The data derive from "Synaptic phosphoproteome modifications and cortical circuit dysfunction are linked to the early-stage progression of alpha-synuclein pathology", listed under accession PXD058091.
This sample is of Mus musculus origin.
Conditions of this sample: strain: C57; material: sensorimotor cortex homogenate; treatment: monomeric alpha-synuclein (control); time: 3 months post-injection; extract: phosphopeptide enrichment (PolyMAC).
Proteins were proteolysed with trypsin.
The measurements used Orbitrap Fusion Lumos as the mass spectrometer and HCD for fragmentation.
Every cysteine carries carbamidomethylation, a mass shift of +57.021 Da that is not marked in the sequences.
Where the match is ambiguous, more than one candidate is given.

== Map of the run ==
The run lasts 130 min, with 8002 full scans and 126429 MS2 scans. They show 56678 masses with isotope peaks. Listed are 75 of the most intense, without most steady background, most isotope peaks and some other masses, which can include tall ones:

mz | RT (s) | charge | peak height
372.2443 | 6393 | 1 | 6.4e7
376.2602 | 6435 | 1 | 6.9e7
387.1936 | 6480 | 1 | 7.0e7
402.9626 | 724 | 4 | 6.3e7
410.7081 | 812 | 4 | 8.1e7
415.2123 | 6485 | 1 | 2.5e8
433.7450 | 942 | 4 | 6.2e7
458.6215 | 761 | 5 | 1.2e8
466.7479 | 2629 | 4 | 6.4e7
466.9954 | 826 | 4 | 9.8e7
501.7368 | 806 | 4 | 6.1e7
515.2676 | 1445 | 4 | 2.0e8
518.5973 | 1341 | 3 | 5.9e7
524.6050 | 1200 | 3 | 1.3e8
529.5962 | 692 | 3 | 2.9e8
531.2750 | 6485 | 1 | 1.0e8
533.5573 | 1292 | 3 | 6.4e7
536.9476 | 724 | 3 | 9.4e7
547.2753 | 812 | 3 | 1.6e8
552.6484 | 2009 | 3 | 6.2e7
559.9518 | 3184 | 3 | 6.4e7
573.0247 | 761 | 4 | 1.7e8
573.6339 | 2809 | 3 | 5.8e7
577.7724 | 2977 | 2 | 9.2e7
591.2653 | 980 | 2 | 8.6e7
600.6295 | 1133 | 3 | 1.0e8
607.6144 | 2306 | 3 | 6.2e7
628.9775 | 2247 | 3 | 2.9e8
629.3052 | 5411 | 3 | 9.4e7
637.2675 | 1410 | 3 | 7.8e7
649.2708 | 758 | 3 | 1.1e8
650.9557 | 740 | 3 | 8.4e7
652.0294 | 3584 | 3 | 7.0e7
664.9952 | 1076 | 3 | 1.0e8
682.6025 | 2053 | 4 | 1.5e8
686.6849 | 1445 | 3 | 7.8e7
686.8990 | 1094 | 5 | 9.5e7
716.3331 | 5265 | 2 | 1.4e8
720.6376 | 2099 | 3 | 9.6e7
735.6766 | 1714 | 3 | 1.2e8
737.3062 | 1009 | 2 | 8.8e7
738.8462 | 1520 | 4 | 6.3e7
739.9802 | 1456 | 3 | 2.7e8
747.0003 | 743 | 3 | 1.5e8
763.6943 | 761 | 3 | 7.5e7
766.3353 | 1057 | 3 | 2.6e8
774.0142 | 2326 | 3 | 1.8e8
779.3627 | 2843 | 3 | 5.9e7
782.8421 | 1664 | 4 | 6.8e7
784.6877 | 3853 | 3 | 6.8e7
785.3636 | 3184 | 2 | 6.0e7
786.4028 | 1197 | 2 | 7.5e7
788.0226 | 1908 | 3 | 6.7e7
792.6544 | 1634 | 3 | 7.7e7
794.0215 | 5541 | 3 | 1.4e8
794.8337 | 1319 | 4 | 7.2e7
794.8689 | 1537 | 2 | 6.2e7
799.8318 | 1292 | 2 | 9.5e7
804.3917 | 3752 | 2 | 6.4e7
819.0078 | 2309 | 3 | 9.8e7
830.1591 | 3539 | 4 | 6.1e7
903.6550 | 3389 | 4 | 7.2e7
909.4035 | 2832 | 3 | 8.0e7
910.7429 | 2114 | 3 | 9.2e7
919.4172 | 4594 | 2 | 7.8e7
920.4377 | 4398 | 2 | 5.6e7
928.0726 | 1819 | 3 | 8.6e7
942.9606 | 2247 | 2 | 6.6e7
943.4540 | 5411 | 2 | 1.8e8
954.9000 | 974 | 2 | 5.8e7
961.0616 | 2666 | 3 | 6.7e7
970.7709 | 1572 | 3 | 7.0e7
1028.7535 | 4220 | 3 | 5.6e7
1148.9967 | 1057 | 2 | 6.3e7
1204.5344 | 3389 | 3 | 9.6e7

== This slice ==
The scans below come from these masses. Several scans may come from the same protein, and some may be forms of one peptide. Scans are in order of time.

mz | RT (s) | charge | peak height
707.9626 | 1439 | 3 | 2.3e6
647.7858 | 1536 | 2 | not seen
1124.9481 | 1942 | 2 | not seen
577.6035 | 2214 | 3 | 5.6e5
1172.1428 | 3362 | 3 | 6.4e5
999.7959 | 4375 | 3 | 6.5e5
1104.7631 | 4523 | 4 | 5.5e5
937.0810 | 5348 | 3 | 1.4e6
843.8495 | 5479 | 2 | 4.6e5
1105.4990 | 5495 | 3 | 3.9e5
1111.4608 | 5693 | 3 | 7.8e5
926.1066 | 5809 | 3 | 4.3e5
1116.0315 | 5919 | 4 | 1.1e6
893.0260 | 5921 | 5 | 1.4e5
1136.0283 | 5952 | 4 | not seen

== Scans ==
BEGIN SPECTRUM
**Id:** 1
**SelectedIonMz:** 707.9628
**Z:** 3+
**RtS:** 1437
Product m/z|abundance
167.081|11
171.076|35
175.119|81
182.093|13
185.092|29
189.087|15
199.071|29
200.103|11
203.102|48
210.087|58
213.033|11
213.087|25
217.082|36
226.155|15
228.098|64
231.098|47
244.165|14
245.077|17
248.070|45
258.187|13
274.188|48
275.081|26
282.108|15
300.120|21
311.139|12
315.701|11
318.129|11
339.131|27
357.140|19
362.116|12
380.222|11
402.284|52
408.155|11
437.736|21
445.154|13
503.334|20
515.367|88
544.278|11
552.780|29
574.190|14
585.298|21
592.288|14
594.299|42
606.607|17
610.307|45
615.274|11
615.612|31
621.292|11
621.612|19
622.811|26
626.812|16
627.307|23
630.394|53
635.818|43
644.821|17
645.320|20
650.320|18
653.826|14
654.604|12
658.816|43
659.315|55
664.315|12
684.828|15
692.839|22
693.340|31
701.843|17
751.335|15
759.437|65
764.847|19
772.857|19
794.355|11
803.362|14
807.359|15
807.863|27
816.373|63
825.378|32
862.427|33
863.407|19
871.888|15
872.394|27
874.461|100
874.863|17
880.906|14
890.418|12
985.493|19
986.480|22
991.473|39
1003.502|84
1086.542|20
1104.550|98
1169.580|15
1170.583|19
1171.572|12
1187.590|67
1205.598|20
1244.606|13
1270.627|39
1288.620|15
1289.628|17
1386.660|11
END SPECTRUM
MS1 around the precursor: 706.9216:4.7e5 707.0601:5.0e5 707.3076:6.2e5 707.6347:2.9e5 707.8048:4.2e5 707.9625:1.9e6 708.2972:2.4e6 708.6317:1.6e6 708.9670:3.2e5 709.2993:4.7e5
Annotation: 175.119 -> y1+; 274.188 -> y2+; 402.284 -> y3+; 515.367 -> y4+; 258.187 -> y4++; 630.394 -> y5+; 315.701 -> y5++; 759.437 -> y6+; 380.222 -> y6++; 874.461 -> y7+; 437.736 -> y7++; 1003.502 -> y8+; 1104.550 -> y9+; 552.780 -> y9++; 1205.598 -> y10+; 985.493 -> y8-H2O+; 986.480 -> y8-NH3+; 1086.542 -> y9-H2O+; 1187.590 -> y10-H2O+; 594.299 -> y10-H2O++; 644.821 -> y11-H3PO4++; 701.843 -> y12-H3PO4++; 825.378 -> y14-H3PO4++; 228.098 -> b3-H2O+; 357.140 -> b4-H2O+; 171.076 -> int. ST-H2O; 185.092 -> int. TT-H2O; 189.087 -> int. ST; 199.071 -> int. ES-H2O; 203.102 -> int. TT; 213.087 -> int. TE-H2O; 217.082 -> int. ES; 231.098 -> int. TE; 245.077 -> int. ED; 248.070 -> int. SC; 275.081 -> int. CN; 300.120 -> int. STE-H2O; 318.129 -> int. STE; 362.116 -> int. SCN; 645.320 -> y11-H3PO4++ M+1
Match: GSTESCNT(+79.97)TTEDEDLKVR
Chance of being right: 45%
Could also be: GSTESCNTT(+79.97)TEDEDLKVR 40%; GSTES(+79.97)CNTTTEDEDLKVR 10%
Positional isomers that this scan does not fully resolve.
From: Calcium/calmodulin-dependent protein kinase type II subunit gamma (Camk2g, Q923T9)

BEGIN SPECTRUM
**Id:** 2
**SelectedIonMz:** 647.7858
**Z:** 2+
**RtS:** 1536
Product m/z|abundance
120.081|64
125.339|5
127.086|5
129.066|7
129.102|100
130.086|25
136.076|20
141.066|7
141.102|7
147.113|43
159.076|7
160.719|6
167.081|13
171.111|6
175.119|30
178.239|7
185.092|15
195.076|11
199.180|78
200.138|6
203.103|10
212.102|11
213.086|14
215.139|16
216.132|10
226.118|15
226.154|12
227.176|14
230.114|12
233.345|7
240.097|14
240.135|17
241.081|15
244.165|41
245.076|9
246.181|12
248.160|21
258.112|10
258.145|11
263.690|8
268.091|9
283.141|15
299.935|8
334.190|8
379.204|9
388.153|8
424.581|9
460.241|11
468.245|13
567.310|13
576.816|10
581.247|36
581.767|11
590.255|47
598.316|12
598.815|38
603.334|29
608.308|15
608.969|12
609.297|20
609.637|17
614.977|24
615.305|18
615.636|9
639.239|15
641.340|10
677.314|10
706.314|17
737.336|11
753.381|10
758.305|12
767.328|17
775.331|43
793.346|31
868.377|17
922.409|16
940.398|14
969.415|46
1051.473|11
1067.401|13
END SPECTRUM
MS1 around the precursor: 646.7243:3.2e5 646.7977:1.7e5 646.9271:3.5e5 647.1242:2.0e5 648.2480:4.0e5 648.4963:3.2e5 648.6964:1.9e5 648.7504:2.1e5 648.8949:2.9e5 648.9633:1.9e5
Annotation: -
Match: unassigned

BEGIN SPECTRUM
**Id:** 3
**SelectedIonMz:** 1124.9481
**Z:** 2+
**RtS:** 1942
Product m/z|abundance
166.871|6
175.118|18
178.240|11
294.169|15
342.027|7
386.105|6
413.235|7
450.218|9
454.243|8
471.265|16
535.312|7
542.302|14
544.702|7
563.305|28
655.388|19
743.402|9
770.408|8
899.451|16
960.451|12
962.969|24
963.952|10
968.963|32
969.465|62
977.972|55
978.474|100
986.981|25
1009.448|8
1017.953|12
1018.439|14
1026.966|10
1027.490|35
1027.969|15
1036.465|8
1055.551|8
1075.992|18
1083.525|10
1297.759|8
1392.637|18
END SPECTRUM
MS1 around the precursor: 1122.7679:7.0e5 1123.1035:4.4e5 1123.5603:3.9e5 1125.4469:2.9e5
Annotation: 175.118 -> y1+; 471.265 -> y4+; 542.302 -> y5+; 655.388 -> y6+; 770.408 -> y7+; 899.451 -> y8+; 294.169 -> b2+; 454.243 -> y4-NH3+; 450.218 -> b4-H3PO4+; 563.305 -> b5-H3PO4+
Match: RHSS(+79.97)LPT(+79.97)ES(+79.97)DEDIAPAQR
Chance of being right: 60%
Could also be: RHS(+79.97)SLPT(+79.97)ES(+79.97)DEDIAPAQR 30%
Positional isomers that this scan does not fully resolve.
From: AP-3 complex subunit delta-1 (Ap3d1, O54774)

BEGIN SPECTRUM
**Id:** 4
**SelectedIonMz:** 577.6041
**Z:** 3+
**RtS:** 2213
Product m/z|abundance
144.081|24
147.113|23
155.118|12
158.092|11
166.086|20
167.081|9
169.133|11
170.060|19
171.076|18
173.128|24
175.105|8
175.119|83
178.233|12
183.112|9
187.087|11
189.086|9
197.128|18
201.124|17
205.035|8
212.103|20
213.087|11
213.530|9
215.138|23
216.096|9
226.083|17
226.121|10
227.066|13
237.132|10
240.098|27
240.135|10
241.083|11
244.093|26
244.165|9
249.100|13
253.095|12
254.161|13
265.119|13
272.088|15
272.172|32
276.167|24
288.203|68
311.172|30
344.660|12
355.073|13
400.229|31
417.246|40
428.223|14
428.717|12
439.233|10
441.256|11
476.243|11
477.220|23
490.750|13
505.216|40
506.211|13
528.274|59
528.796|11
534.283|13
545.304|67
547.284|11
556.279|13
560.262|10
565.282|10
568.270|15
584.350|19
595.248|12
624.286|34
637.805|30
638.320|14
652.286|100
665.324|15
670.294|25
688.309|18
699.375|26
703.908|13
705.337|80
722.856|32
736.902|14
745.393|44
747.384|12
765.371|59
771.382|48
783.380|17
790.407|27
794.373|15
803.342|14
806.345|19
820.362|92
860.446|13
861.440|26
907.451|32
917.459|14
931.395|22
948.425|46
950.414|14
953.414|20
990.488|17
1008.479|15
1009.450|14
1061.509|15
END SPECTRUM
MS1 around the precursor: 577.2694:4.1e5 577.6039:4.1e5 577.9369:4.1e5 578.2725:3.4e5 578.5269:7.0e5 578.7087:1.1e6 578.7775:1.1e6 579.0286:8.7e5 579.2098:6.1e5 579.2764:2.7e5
Annotation: 175.119 -> y1+; 288.203 -> y2+; 417.246 -> y3+; 545.304 -> y4+; 705.337 -> y5+; 820.362 -> y6+; 948.425 -> y7+; 1061.509 -> y8+; 670.294 -> b5+; 783.380 -> b6+; 158.092 -> y1-NH3+; 528.274 -> y4-NH3+; 688.309 -> y5-NH3+; 344.660 -> y5-NH3++; 803.342 -> y6-NH3+; 931.395 -> y7-NH3+; 240.098 -> b2-H2O+; 241.083 -> b2-NH3+; 505.216 -> b4-H2O+; 652.286 -> b5-H2O+; 765.371 -> b6-H2O+; 216.096 -> int. QD-CO; 244.093 -> int. QD
Match: EQQHFLQDCQELR
Chance of being right: 99%
From: Spectrin beta chain (Sptbn2, Q68FG2)

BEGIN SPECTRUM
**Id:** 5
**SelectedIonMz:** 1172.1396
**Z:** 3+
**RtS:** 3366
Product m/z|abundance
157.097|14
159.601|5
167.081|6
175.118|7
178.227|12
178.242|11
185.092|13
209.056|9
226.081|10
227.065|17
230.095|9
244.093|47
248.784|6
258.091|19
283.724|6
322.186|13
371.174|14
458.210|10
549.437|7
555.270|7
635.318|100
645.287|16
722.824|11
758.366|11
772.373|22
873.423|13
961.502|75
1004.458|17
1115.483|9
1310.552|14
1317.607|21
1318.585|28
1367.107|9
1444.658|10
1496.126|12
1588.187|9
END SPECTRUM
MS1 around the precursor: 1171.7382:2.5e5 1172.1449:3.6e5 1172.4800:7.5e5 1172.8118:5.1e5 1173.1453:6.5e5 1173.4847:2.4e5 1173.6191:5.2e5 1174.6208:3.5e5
Annotation: 175.118 -> y1+; 322.186 -> y2+; 635.318 -> y5+; 772.373 -> y6+; 873.423 -> y7+; 1004.458 -> y8+; 1317.607 -> y11+; 244.093 -> b2+; 1115.483 -> y9-H2O+; 226.081 -> b2-H2O+; 227.065 -> b2-NH3+; 157.097 -> int. GV; 167.081 -> int. PS-H2O; 185.092 -> int. PS; 230.095 -> int. PC-CO; 258.091 -> int. PC; 371.174 -> int. PCL; 458.210 -> int. SPCL
Match: DQPSPCLSSAEDSGVEEGQGS(+79.97)PSEMTHPSEFR
Chance of being right: 50%
Could also be: DQPS(+79.97)PCLSSAEDSGVEEGQGSPSEMTHPSEFR 20%; DQPSPCLS(+79.97)SAEDSGVEEGQGSPSEMTHPSEFR 5%; DQPSPCLSS(+79.97)AEDSGVEEGQGSPSEMTHPSEFR 5%
Positional isomers that this scan does not fully resolve.
From: Pleckstrin homology domain-containing family M member 2 (Plekhm2, Q80TQ5), if the peptide is right

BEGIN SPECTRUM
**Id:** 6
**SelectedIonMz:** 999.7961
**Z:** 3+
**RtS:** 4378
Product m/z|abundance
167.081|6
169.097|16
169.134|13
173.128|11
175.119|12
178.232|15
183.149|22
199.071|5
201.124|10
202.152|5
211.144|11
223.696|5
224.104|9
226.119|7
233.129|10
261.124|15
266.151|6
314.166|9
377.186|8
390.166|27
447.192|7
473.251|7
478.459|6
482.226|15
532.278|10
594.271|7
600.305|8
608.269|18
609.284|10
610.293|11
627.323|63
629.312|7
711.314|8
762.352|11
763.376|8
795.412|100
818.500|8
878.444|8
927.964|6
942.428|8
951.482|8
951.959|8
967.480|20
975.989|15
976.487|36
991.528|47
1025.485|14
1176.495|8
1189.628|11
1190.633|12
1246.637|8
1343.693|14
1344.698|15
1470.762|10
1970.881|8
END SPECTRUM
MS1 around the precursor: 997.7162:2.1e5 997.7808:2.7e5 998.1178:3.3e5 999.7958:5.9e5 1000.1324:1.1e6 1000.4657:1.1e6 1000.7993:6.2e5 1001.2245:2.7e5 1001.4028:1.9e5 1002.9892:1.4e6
Annotation: 175.119 -> y1+; 473.251 -> y5+; 627.323 -> y7+; 314.166 -> y7++; 795.412 -> y9+; 991.528 -> y11+; 1189.628 -> y13+; 1246.637 -> y14+; 1343.693 -> y15+; 447.192 -> b4+; 610.293 -> y7-NH3+; 975.989 -> y22-H3PO4++; 226.119 -> int. APG; 266.151 -> int. PPA; 390.166 -> int. PYE; 482.226 -> int. PPATD; 600.305 -> int. PLPYE; 1190.633 -> y13+ M+1; 1344.698 -> y15+ M+1
Match: EGYPLPYEPPATDGS(+79.97)PGPTPVPAPGPGSGR
Chance of being right: 75%
Could also be: EGYPLPYEPPAT(+79.97)DGSPGPTPVPAPGPGSGR 10%
Positional isomers that this scan does not fully resolve.
From: Disks large-associated protein 3 (Dlgap3, Q6PFD5)

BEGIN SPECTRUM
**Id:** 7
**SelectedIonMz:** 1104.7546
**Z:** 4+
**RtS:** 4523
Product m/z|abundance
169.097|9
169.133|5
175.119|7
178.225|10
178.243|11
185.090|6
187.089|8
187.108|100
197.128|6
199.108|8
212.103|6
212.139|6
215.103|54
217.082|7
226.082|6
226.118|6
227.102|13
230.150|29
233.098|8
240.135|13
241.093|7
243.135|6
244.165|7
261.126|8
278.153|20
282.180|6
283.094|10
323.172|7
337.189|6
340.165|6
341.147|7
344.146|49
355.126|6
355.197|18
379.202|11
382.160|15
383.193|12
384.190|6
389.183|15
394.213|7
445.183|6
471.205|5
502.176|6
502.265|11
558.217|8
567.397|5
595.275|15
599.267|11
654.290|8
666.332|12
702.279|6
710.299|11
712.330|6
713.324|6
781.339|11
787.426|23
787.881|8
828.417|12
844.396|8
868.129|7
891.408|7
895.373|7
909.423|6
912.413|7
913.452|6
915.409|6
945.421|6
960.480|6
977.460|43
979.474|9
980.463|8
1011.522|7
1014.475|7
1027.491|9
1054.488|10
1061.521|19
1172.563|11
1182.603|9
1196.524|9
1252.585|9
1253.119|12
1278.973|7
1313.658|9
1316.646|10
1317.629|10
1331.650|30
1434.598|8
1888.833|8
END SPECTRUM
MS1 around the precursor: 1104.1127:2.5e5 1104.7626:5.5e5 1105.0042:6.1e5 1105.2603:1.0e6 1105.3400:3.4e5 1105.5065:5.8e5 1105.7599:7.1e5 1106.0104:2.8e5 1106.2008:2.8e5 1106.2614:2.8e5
Annotation: 278.153 -> y2+; 379.202 -> y3+; 595.275 -> y5+; 710.299 -> y6+; 781.339 -> y7+; 977.460 -> y9+; 1331.650 -> y12+; 666.332 -> y12++; 909.423 -> y16++; 215.103 -> b2+; 344.146 -> b3+; 261.126 -> y2-NH3+; 187.108 -> a2+; 337.189 -> int. PEK-H2O; 341.147 -> int. NEP; 355.197 -> int. PEK; 383.193 -> int. PVAD; 389.183 -> int. EMK; 502.176 -> int. EENE; 502.265 -> int. PYQL; 599.267 -> int. PVADSE
Match: DVEMGNS(+79.97)VIEENEMKKPYQLIAQDNEPEKPVADSETKM
Chance of being right: 60%
Could also be: DVEMGNSVIEENEMKKPY(+79.97)QLIAQDNEPEKPVADSETKM 25%
Positional isomers that this scan does not fully resolve.
From: Excitatory amino acid transporter 1 (Slc1a3, P56564)

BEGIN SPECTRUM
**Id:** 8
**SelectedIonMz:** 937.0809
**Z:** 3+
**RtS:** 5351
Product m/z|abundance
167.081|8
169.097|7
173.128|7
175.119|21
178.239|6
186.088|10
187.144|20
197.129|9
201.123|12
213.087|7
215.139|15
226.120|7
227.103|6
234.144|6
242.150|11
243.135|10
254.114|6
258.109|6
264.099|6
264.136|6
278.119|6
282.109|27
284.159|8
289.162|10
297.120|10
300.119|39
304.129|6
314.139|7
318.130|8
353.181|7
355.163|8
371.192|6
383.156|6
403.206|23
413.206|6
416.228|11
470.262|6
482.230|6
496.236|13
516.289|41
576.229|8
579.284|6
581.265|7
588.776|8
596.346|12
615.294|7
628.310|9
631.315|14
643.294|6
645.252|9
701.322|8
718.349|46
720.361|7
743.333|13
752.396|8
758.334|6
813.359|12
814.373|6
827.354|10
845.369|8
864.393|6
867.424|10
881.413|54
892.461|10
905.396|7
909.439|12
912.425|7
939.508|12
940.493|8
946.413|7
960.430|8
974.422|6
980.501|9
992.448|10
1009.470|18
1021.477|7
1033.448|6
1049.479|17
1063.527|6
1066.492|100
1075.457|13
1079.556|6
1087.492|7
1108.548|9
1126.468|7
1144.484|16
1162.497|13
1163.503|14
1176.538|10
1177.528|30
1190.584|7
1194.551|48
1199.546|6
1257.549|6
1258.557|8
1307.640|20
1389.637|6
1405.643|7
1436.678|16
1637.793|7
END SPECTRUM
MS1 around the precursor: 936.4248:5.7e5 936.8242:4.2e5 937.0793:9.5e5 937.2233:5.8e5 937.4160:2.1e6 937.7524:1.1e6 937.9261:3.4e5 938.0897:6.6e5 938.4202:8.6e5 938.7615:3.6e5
Annotation: 175.119 -> y1+; 289.162 -> y2+; 403.206 -> y3+; 516.289 -> y4+; 631.315 -> y5+; 718.349 -> y6+; 881.413 -> y7+; 1009.470 -> y8+; 1066.492 -> y9+; 1194.551 -> y10+; 1307.640 -> y11+; 1436.678 -> y12+; 318.130 -> b3+; 701.322 -> y6-NH3+; 864.393 -> y7-NH3+; 992.448 -> y8-NH3+; 496.236 -> y8-H2O++; 1176.538 -> y10-H2O+; 1177.528 -> y10-NH3+; 588.776 -> y10-H2O++; 300.119 -> b3-H2O+; 413.206 -> b4-H2O+; 813.359 -> b8-H3PO4+; 960.430 -> b9-H3PO4+; 1075.457 -> b10-H3PO4+; 1162.497 -> b11-H3PO4+; 173.128 -> int. SL-CO; 186.088 -> int. QG; 187.144 -> int. TL-CO; 197.129 -> int. TL-H2O; 201.123 -> int. SL; 215.139 -> int. TL; 242.150 -> int. IQ; 243.135 -> int. LE; 353.181 -> int. EIQ-H2O; 371.192 -> int. EIQ; 576.229 -> int. PTDFD; 1163.503 -> b11-H3PO4+ M+1
Match: (+42.01)-SSTLS(+79.97)PTDFDSLEIQGQYSDINNR
Chance of being right: 75%
Could also be: (+42.01)-SSTLSPT(+79.97)DFDSLEIQGQYSDINNR 20%
Positional isomers that this scan does not fully resolve.
From: Spectrin beta chain (Sptbn2, Q68FG2)

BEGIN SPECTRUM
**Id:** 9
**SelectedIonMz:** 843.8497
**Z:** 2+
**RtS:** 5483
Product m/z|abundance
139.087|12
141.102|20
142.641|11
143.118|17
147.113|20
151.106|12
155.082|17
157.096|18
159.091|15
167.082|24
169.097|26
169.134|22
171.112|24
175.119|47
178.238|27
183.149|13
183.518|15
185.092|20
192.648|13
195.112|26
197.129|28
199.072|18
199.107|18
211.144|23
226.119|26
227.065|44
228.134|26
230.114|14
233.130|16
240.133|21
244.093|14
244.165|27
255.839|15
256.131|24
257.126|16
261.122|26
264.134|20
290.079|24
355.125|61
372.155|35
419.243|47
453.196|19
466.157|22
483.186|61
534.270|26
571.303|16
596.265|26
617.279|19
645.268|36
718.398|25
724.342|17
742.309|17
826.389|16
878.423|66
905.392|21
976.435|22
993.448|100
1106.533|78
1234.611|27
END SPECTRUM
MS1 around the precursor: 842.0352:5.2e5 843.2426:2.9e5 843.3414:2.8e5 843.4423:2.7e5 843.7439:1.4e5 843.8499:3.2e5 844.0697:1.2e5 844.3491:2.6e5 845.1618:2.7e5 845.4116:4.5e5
Annotation: 175.119 -> y1+; 419.243 -> y3+; 534.270 -> y4+; 718.398 -> y6+; 878.423 -> y7+; 993.448 -> y8+; 1106.533 -> y9+; 227.065 -> b2-H3PO4+; 355.125 -> b3-H3PO4+; 483.186 -> b4-H3PO4+; 596.265 -> b5-H3PO4+; 244.093 -> int. DQ; 257.126 -> int. QQ
Match: (+42.01)-S(+79.97)DQQLDCALDLMR
Chance of being right: 99%
From: F-actin-capping protein subunit beta (Capzb, P47757)

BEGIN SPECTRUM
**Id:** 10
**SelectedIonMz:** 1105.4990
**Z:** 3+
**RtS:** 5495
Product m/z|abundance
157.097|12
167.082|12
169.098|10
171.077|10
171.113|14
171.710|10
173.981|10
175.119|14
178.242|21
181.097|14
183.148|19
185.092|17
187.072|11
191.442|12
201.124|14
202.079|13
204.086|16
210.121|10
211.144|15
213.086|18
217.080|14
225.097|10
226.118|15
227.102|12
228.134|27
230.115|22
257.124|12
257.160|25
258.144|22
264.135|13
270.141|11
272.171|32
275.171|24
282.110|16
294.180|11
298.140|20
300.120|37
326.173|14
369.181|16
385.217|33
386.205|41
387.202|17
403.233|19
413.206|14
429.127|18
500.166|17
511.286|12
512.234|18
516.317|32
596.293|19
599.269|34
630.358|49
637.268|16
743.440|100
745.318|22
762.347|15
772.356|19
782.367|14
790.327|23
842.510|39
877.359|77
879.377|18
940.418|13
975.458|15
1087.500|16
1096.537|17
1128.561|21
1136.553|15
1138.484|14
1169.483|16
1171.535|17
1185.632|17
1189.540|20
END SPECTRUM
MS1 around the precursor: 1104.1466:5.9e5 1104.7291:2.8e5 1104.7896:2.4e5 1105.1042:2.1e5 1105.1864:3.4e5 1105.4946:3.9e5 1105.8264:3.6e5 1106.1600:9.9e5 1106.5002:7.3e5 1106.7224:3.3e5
Annotation: 275.171 -> y2+; 403.233 -> y3+; 516.317 -> y4+; 630.358 -> y5+; 743.440 -> y6+; 842.510 -> y7+; 1185.632 -> y10+; 185.092 -> b2+; 300.120 -> b3+; 413.206 -> b4+; 599.269 -> b6+; 877.359 -> b8+; 1087.500 -> b10+; 257.160 -> y2-H2O+; 258.144 -> y2-NH3+; 385.217 -> y3-H2O+; 386.205 -> y3-NH3+; 167.082 -> b2-H2O+; 282.110 -> b3-H2O+; 157.097 -> a2+; 326.173 -> int. PDL; 511.286 -> int. PLTQA; 512.234 -> int. PDLGE
Match: SPDLGEYDPLTQADSDES(+79.97)EDDLVLNLQQK
Chance of being right: 45%
Could also be: SPDLGEYDPLTQADS(+79.97)DESEDDLVLNLQQK 30%; SPDLGEYDPLT(+79.97)QADSDESEDDLVLNLQQK 15%
Positional isomers that this scan does not fully resolve.
From: Protein FAM234B (Fam234b, Q8BYI8)

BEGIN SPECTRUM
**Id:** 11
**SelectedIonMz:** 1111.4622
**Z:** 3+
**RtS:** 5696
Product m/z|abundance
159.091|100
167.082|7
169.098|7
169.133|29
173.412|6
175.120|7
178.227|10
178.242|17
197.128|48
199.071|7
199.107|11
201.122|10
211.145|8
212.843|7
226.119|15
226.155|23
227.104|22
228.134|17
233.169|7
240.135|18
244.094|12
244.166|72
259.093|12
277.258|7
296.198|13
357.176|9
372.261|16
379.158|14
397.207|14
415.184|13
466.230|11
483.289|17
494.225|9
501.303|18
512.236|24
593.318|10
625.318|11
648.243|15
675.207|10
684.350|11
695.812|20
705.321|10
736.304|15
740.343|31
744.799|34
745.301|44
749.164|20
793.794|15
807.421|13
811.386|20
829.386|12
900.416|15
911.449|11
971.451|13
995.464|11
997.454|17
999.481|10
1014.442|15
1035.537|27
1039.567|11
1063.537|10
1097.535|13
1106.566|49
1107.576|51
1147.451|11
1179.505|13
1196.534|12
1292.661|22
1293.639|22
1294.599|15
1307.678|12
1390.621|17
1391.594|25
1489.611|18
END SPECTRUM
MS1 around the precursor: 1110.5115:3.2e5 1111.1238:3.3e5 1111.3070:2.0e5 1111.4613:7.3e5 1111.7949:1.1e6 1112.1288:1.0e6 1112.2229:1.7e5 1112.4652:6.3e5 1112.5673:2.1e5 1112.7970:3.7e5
Annotation: 244.166 -> y2+; 372.261 -> y3+; 501.303 -> y4+; 197.128 -> b2+; 296.198 -> b3+; 807.421 -> b8+; 1035.537 -> b10+; 1106.566 -> b11+; 1292.661 -> b12+; 226.155 -> y2-H2O+; 483.289 -> y4-H2O+; 793.794 -> y13-H3PO4++; 169.133 -> a2+; 357.176 -> int. INE; 397.207 -> int. PEGL; 415.184 -> int. EGLD; 512.236 -> int. PEGLD; 625.318 -> int. PEGLDL; 159.091 -> imm(W); 1107.576 -> b11+ M+1
Match: VPVPEGLDLDAWINEPPS(+79.97)DS(+79.97)ES(+79.97)EDEKPK
Chance of being right: 75%
From: AP-3 complex subunit delta-1 (Ap3d1, O54774), if the peptide is right

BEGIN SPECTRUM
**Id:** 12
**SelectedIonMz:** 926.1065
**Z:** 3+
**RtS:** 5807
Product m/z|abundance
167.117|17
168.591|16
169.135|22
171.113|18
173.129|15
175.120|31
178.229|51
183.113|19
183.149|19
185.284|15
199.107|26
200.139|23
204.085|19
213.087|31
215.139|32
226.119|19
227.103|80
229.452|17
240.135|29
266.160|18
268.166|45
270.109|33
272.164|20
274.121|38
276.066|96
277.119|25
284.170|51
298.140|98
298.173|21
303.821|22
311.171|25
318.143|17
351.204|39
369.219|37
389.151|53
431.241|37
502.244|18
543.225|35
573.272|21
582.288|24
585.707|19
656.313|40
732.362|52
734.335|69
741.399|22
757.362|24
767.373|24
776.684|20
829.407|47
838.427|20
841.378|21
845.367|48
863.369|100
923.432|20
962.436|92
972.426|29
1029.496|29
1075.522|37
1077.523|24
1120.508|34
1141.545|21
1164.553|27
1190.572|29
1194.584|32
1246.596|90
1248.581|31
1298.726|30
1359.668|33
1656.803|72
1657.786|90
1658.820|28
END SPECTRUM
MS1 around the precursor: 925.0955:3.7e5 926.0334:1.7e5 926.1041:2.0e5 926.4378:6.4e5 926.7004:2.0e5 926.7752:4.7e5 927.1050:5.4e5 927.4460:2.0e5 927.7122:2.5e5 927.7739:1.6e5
Annotation: 284.170 -> y2+; 431.241 -> y3+; 734.335 -> y6+; 863.369 -> y7+; 962.436 -> y8+; 1075.522 -> y9+; 1246.596 -> y11+; 1359.668 -> y12+; 1656.803 -> y15+; 1194.584 -> y22++; 274.121 -> b2+; 389.151 -> b3+; 543.225 -> b5+; 656.313 -> b6+; 757.362 -> b7+; 1120.508 -> b10+; 266.160 -> y2-H2O+; 845.367 -> y7-H2O+; 268.166 -> int. PGL; 270.109 -> int. DPG; 272.164 -> int. GLT; 298.140 -> int. PEA; 582.288 -> int. PEALGN
Match: ICDPGLTSFEPEALGNLVEGMDFHK
Chance of being right: 99%
From: Calcium/calmodulin-dependent protein kinase type II subunit gamma (Camk2g, Q923T9)

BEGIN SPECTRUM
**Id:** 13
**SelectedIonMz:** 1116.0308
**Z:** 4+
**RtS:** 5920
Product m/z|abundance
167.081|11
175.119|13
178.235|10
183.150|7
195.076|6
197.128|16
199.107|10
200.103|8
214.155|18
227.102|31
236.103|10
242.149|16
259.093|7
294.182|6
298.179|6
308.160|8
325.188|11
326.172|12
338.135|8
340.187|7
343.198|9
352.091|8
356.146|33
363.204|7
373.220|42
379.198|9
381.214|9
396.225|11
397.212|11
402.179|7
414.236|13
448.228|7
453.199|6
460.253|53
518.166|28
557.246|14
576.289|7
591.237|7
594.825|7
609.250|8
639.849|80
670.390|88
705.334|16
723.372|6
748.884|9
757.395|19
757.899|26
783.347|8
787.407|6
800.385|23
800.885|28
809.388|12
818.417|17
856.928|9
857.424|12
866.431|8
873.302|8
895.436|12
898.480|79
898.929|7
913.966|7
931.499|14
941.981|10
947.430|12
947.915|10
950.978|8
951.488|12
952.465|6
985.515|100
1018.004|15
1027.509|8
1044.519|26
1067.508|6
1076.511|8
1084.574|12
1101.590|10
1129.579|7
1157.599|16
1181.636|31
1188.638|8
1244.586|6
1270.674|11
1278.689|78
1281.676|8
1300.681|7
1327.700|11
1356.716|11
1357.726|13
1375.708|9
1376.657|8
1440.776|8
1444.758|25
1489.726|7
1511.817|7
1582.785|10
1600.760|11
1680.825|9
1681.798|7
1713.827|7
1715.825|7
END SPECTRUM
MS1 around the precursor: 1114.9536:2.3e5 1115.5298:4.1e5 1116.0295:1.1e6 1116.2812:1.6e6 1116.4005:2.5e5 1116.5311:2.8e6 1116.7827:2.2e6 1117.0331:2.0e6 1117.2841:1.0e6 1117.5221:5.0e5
Annotation: 175.119 -> y1+; 373.220 -> y3+; 460.253 -> y4+; 670.390 -> y6+; 898.480 -> y8+; 985.515 -> y9+; 1084.574 -> y10+; 1181.636 -> y11+; 1278.689 -> y12+; 639.849 -> y12++; 1600.760 -> y29++; 242.149 -> b2+; 343.198 -> b3+; 414.236 -> b4+; 809.388 -> b14++; 950.978 -> b17++; 1444.758 -> y14-H3PO4+; 325.188 -> b3-H2O+; 326.172 -> b3-NH3+; 396.225 -> b4-H2O+; 397.212 -> b4-NH3+; 557.246 -> b5-NH3+; 895.436 -> b8-H2O+; 1244.586 -> b11-NH3+; 800.385 -> b14-H2O++; 800.885 -> b14-NH3++; 1713.827 -> b15-NH3+; 856.928 -> b15-H2O++; 857.424 -> b15-NH3++; 913.966 -> b16-NH3++; 941.981 -> b17-H2O++; 214.155 -> a2+; 197.128 -> int. PV; 199.107 -> int. PT; 200.103 -> int. AQ; 227.102 -> int. PE; 259.093 -> int. EE; 294.182 -> int. PPV; 338.135 -> int. PEE-H2O; 340.187 -> int. PEL; 352.091 -> int. PSS(+79.97); 356.146 -> int. PEE; 381.214 -> int. PPVS; 448.228 -> int. PHNV; 453.199 -> int. PEEP; 576.289 -> int. PHNVQ; 705.334 -> int. PHNVQE; 951.488 -> b17++ M+1
Match: QLTACPELPHNVQEILGLAQPEEPSS(+79.97)PS(+79.97)PPVSPMPLSPTR
Chance of being right: 65%
Could also be: QLTACPELPHNVQEILGLAQPEEPS(+79.97)SPS(+79.97)PPVSPMPLSPTR 20%; QLTACPELPHNVQEILGLAQPEEPS(+79.97)S(+79.97)PSPPVSPMPLSPTR 5%
Positional isomers that this scan does not fully resolve.
From: TBC1 domain family member 17 (Tbc1d17, Q8BYH7)

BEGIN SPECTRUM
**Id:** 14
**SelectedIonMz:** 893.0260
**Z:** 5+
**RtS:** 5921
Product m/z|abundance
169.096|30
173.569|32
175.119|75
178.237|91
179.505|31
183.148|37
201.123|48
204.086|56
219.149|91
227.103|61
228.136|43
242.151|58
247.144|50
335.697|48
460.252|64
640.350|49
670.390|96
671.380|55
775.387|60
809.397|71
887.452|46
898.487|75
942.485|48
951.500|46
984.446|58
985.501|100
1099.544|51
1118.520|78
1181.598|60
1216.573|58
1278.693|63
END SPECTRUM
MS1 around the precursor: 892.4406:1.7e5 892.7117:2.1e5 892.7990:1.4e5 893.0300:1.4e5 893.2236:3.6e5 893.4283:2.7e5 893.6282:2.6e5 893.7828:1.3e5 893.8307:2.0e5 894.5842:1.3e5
Annotation: 175.119 -> y1+; 460.252 -> y4+; 670.390 -> y6+; 335.697 -> y6++; 898.487 -> y8+; 985.501 -> y9+; 1278.693 -> y12+; 242.151 -> b2+; 809.397 -> b14++; 942.485 -> b17-NH3++
Match: QLTACPELPHNVQEILGLAQPEEPSS(+79.97)PS(+79.97)PPVSPMPLSPTR
Chance of being right: 30%
Could also be: QLTACPELPHNVQEILGLAQPEEPS(+79.97)SPS(+79.97)PPVSPMPLSPTR 10%; QLTACPELPHNVQEILGLAQPEEPS(+79.97)S(+79.97)PSPPVSPMPLSPTR 10%
Positional isomers that this scan does not fully resolve.
From: TBC1 domain family member 17 (Tbc1d17, Q8BYH7), if the peptide is right

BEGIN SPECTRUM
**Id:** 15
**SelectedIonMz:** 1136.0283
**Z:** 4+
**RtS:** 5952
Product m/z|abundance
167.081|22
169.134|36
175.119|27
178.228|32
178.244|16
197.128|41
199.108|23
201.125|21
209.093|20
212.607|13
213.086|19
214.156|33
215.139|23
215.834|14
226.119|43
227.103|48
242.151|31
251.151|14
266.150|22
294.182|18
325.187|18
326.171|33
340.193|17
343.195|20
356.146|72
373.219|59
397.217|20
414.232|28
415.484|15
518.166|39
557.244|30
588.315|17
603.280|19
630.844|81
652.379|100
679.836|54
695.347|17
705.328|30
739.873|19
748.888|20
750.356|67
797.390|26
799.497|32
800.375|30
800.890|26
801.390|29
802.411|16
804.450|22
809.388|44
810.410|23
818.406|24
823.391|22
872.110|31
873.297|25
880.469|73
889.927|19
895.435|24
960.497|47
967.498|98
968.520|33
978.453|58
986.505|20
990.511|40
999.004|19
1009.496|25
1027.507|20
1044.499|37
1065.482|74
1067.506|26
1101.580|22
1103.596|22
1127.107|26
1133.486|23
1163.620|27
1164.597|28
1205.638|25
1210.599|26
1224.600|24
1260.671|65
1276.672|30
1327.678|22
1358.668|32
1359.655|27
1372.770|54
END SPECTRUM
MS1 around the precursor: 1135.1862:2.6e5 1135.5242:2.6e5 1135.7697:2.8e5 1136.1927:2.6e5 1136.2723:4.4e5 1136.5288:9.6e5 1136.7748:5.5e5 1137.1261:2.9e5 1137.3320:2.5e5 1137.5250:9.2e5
Annotation: 175.119 -> y1+; 373.219 -> y3+; 750.356 -> y6+; 978.453 -> y8+; 1065.482 -> y9+; 1358.668 -> y12+; 679.836 -> y12++; 242.151 -> b2+; 343.195 -> b3+; 414.232 -> b4+; 800.375 -> b7+; 809.388 -> b14++; 652.379 -> y6-H3PO4+; 880.469 -> y8-H3PO4+; 967.498 -> y9-H3PO4+; 1163.620 -> y11-H3PO4+; 1260.671 -> y12-H3PO4+; 630.844 -> y12-H3PO4++; 325.187 -> b3-H2O+; 326.171 -> b3-NH3+; 557.244 -> b5-NH3+; 895.435 -> b8-H2O+; 800.890 -> b14-NH3++; 999.004 -> b18-NH3++; 214.156 -> a2+; 169.134 -> int. PV-CO; 197.128 -> int. PV; 199.108 -> int. PT; 209.093 -> int. PE-H2O; 215.139 -> int. LT; 226.119 -> int. QP; 227.103 -> int. PE; 294.182 -> int. PPV; 356.146 -> int. PEE; 705.328 -> int. PHNVQE; 801.390 -> b14-NH3++ M+1
Match: QLTACPELPHNVQEILGLAQPEEPSS(+79.97)PS(+79.97)PPVSPMPLS(+79.97)PTR
Chance of being right: 35%
Could also be: QLTACPELPHNVQEILGLAQPEEPS(+79.97)S(+79.97)PSPPVSPMPLS(+79.97)PTR 30%; QLTACPELPHNVQEILGLAQPEEPS(+79.97)SPS(+79.97)PPVSPMPLS(+79.97)PTR 15%
Positional isomers that this scan does not fully resolve.
From: TBC1 domain family member 17 (Tbc1d17, Q8BYH7), if the peptide is right

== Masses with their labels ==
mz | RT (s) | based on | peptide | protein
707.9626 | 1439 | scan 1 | GSTESCNT(+79.97)TTEDEDLKVR (site uncertain) | Camk2g
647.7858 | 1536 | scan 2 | unknown | -
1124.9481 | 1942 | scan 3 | RHSS(+79.97)LPT(+79.97)ES(+79.97)DEDIAPAQR (site uncertain) | Ap3d1
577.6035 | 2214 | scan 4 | EQQHFLQDCQELR | Sptbn2
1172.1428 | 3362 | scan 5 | DQPSPCLSSAEDSGVEEGQGS(+79.97)PSEMTHPSEFR (only a guess) | Plekhm2, if the peptide is right
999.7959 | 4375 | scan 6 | EGYPLPYEPPATDGS(+79.97)PGPTPVPAPGPGSGR (site uncertain) | Dlgap3
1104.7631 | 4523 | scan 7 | DVEMGNS(+79.97)VIEENEMKKPYQLIAQDNEPEKPVADSETKM (site uncertain) | Slc1a3
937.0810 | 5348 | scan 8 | (+42.01)-SSTLS(+79.97)PTDFDSLEIQGQYSDINNR (site uncertain) | Sptbn2
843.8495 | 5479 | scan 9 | (+42.01)-S(+79.97)DQQLDCALDLMR | Capzb
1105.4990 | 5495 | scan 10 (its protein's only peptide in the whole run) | SPDLGEYDPLTQADSDES(+79.97)EDDLVLNLQQK (site uncertain) | Fam234b (rests on one peptide)
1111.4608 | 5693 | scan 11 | VPVPEGLDLDAWINEPPS(+79.97)DS(+79.97)ES(+79.97)EDEKPK (uncertain) | Ap3d1, if the peptide is right
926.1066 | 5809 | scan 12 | ICDPGLTSFEPEALGNLVEGMDFHK | Camk2g
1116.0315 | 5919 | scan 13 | QLTACPELPHNVQEILGLAQPEEPSS(+79.97)PS(+79.97)PPVSPMPLSPTR (site uncertain) | Tbc1d17
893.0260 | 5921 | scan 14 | QLTACPELPHNVQEILGLAQPEEPSS(+79.97)PS(+79.97)PPVSPMPLSPTR (only a guess) | Tbc1d17, if the peptide is right
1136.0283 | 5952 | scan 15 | QLTACPELPHNVQEILGLAQPEEPSS(+79.97)PS(+79.97)PPVSPMPLS(+79.97)PTR (only a guess) | Tbc1d17, if the peptide is right

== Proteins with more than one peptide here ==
- Scans 1 and 12: 2 peptides of Calcium/calmodulin-dependent protein kinase type II subunit gamma (Camk2g, Q923T9). These scans cover residues 380-397 and 423-447 of its 529 residues.
- Scans 4 and 8: 2 peptides of Spectrin beta chain (Sptbn2, Q68FG2). These scans cover residues 2-25 and 1279-1291 of its 2388 residues.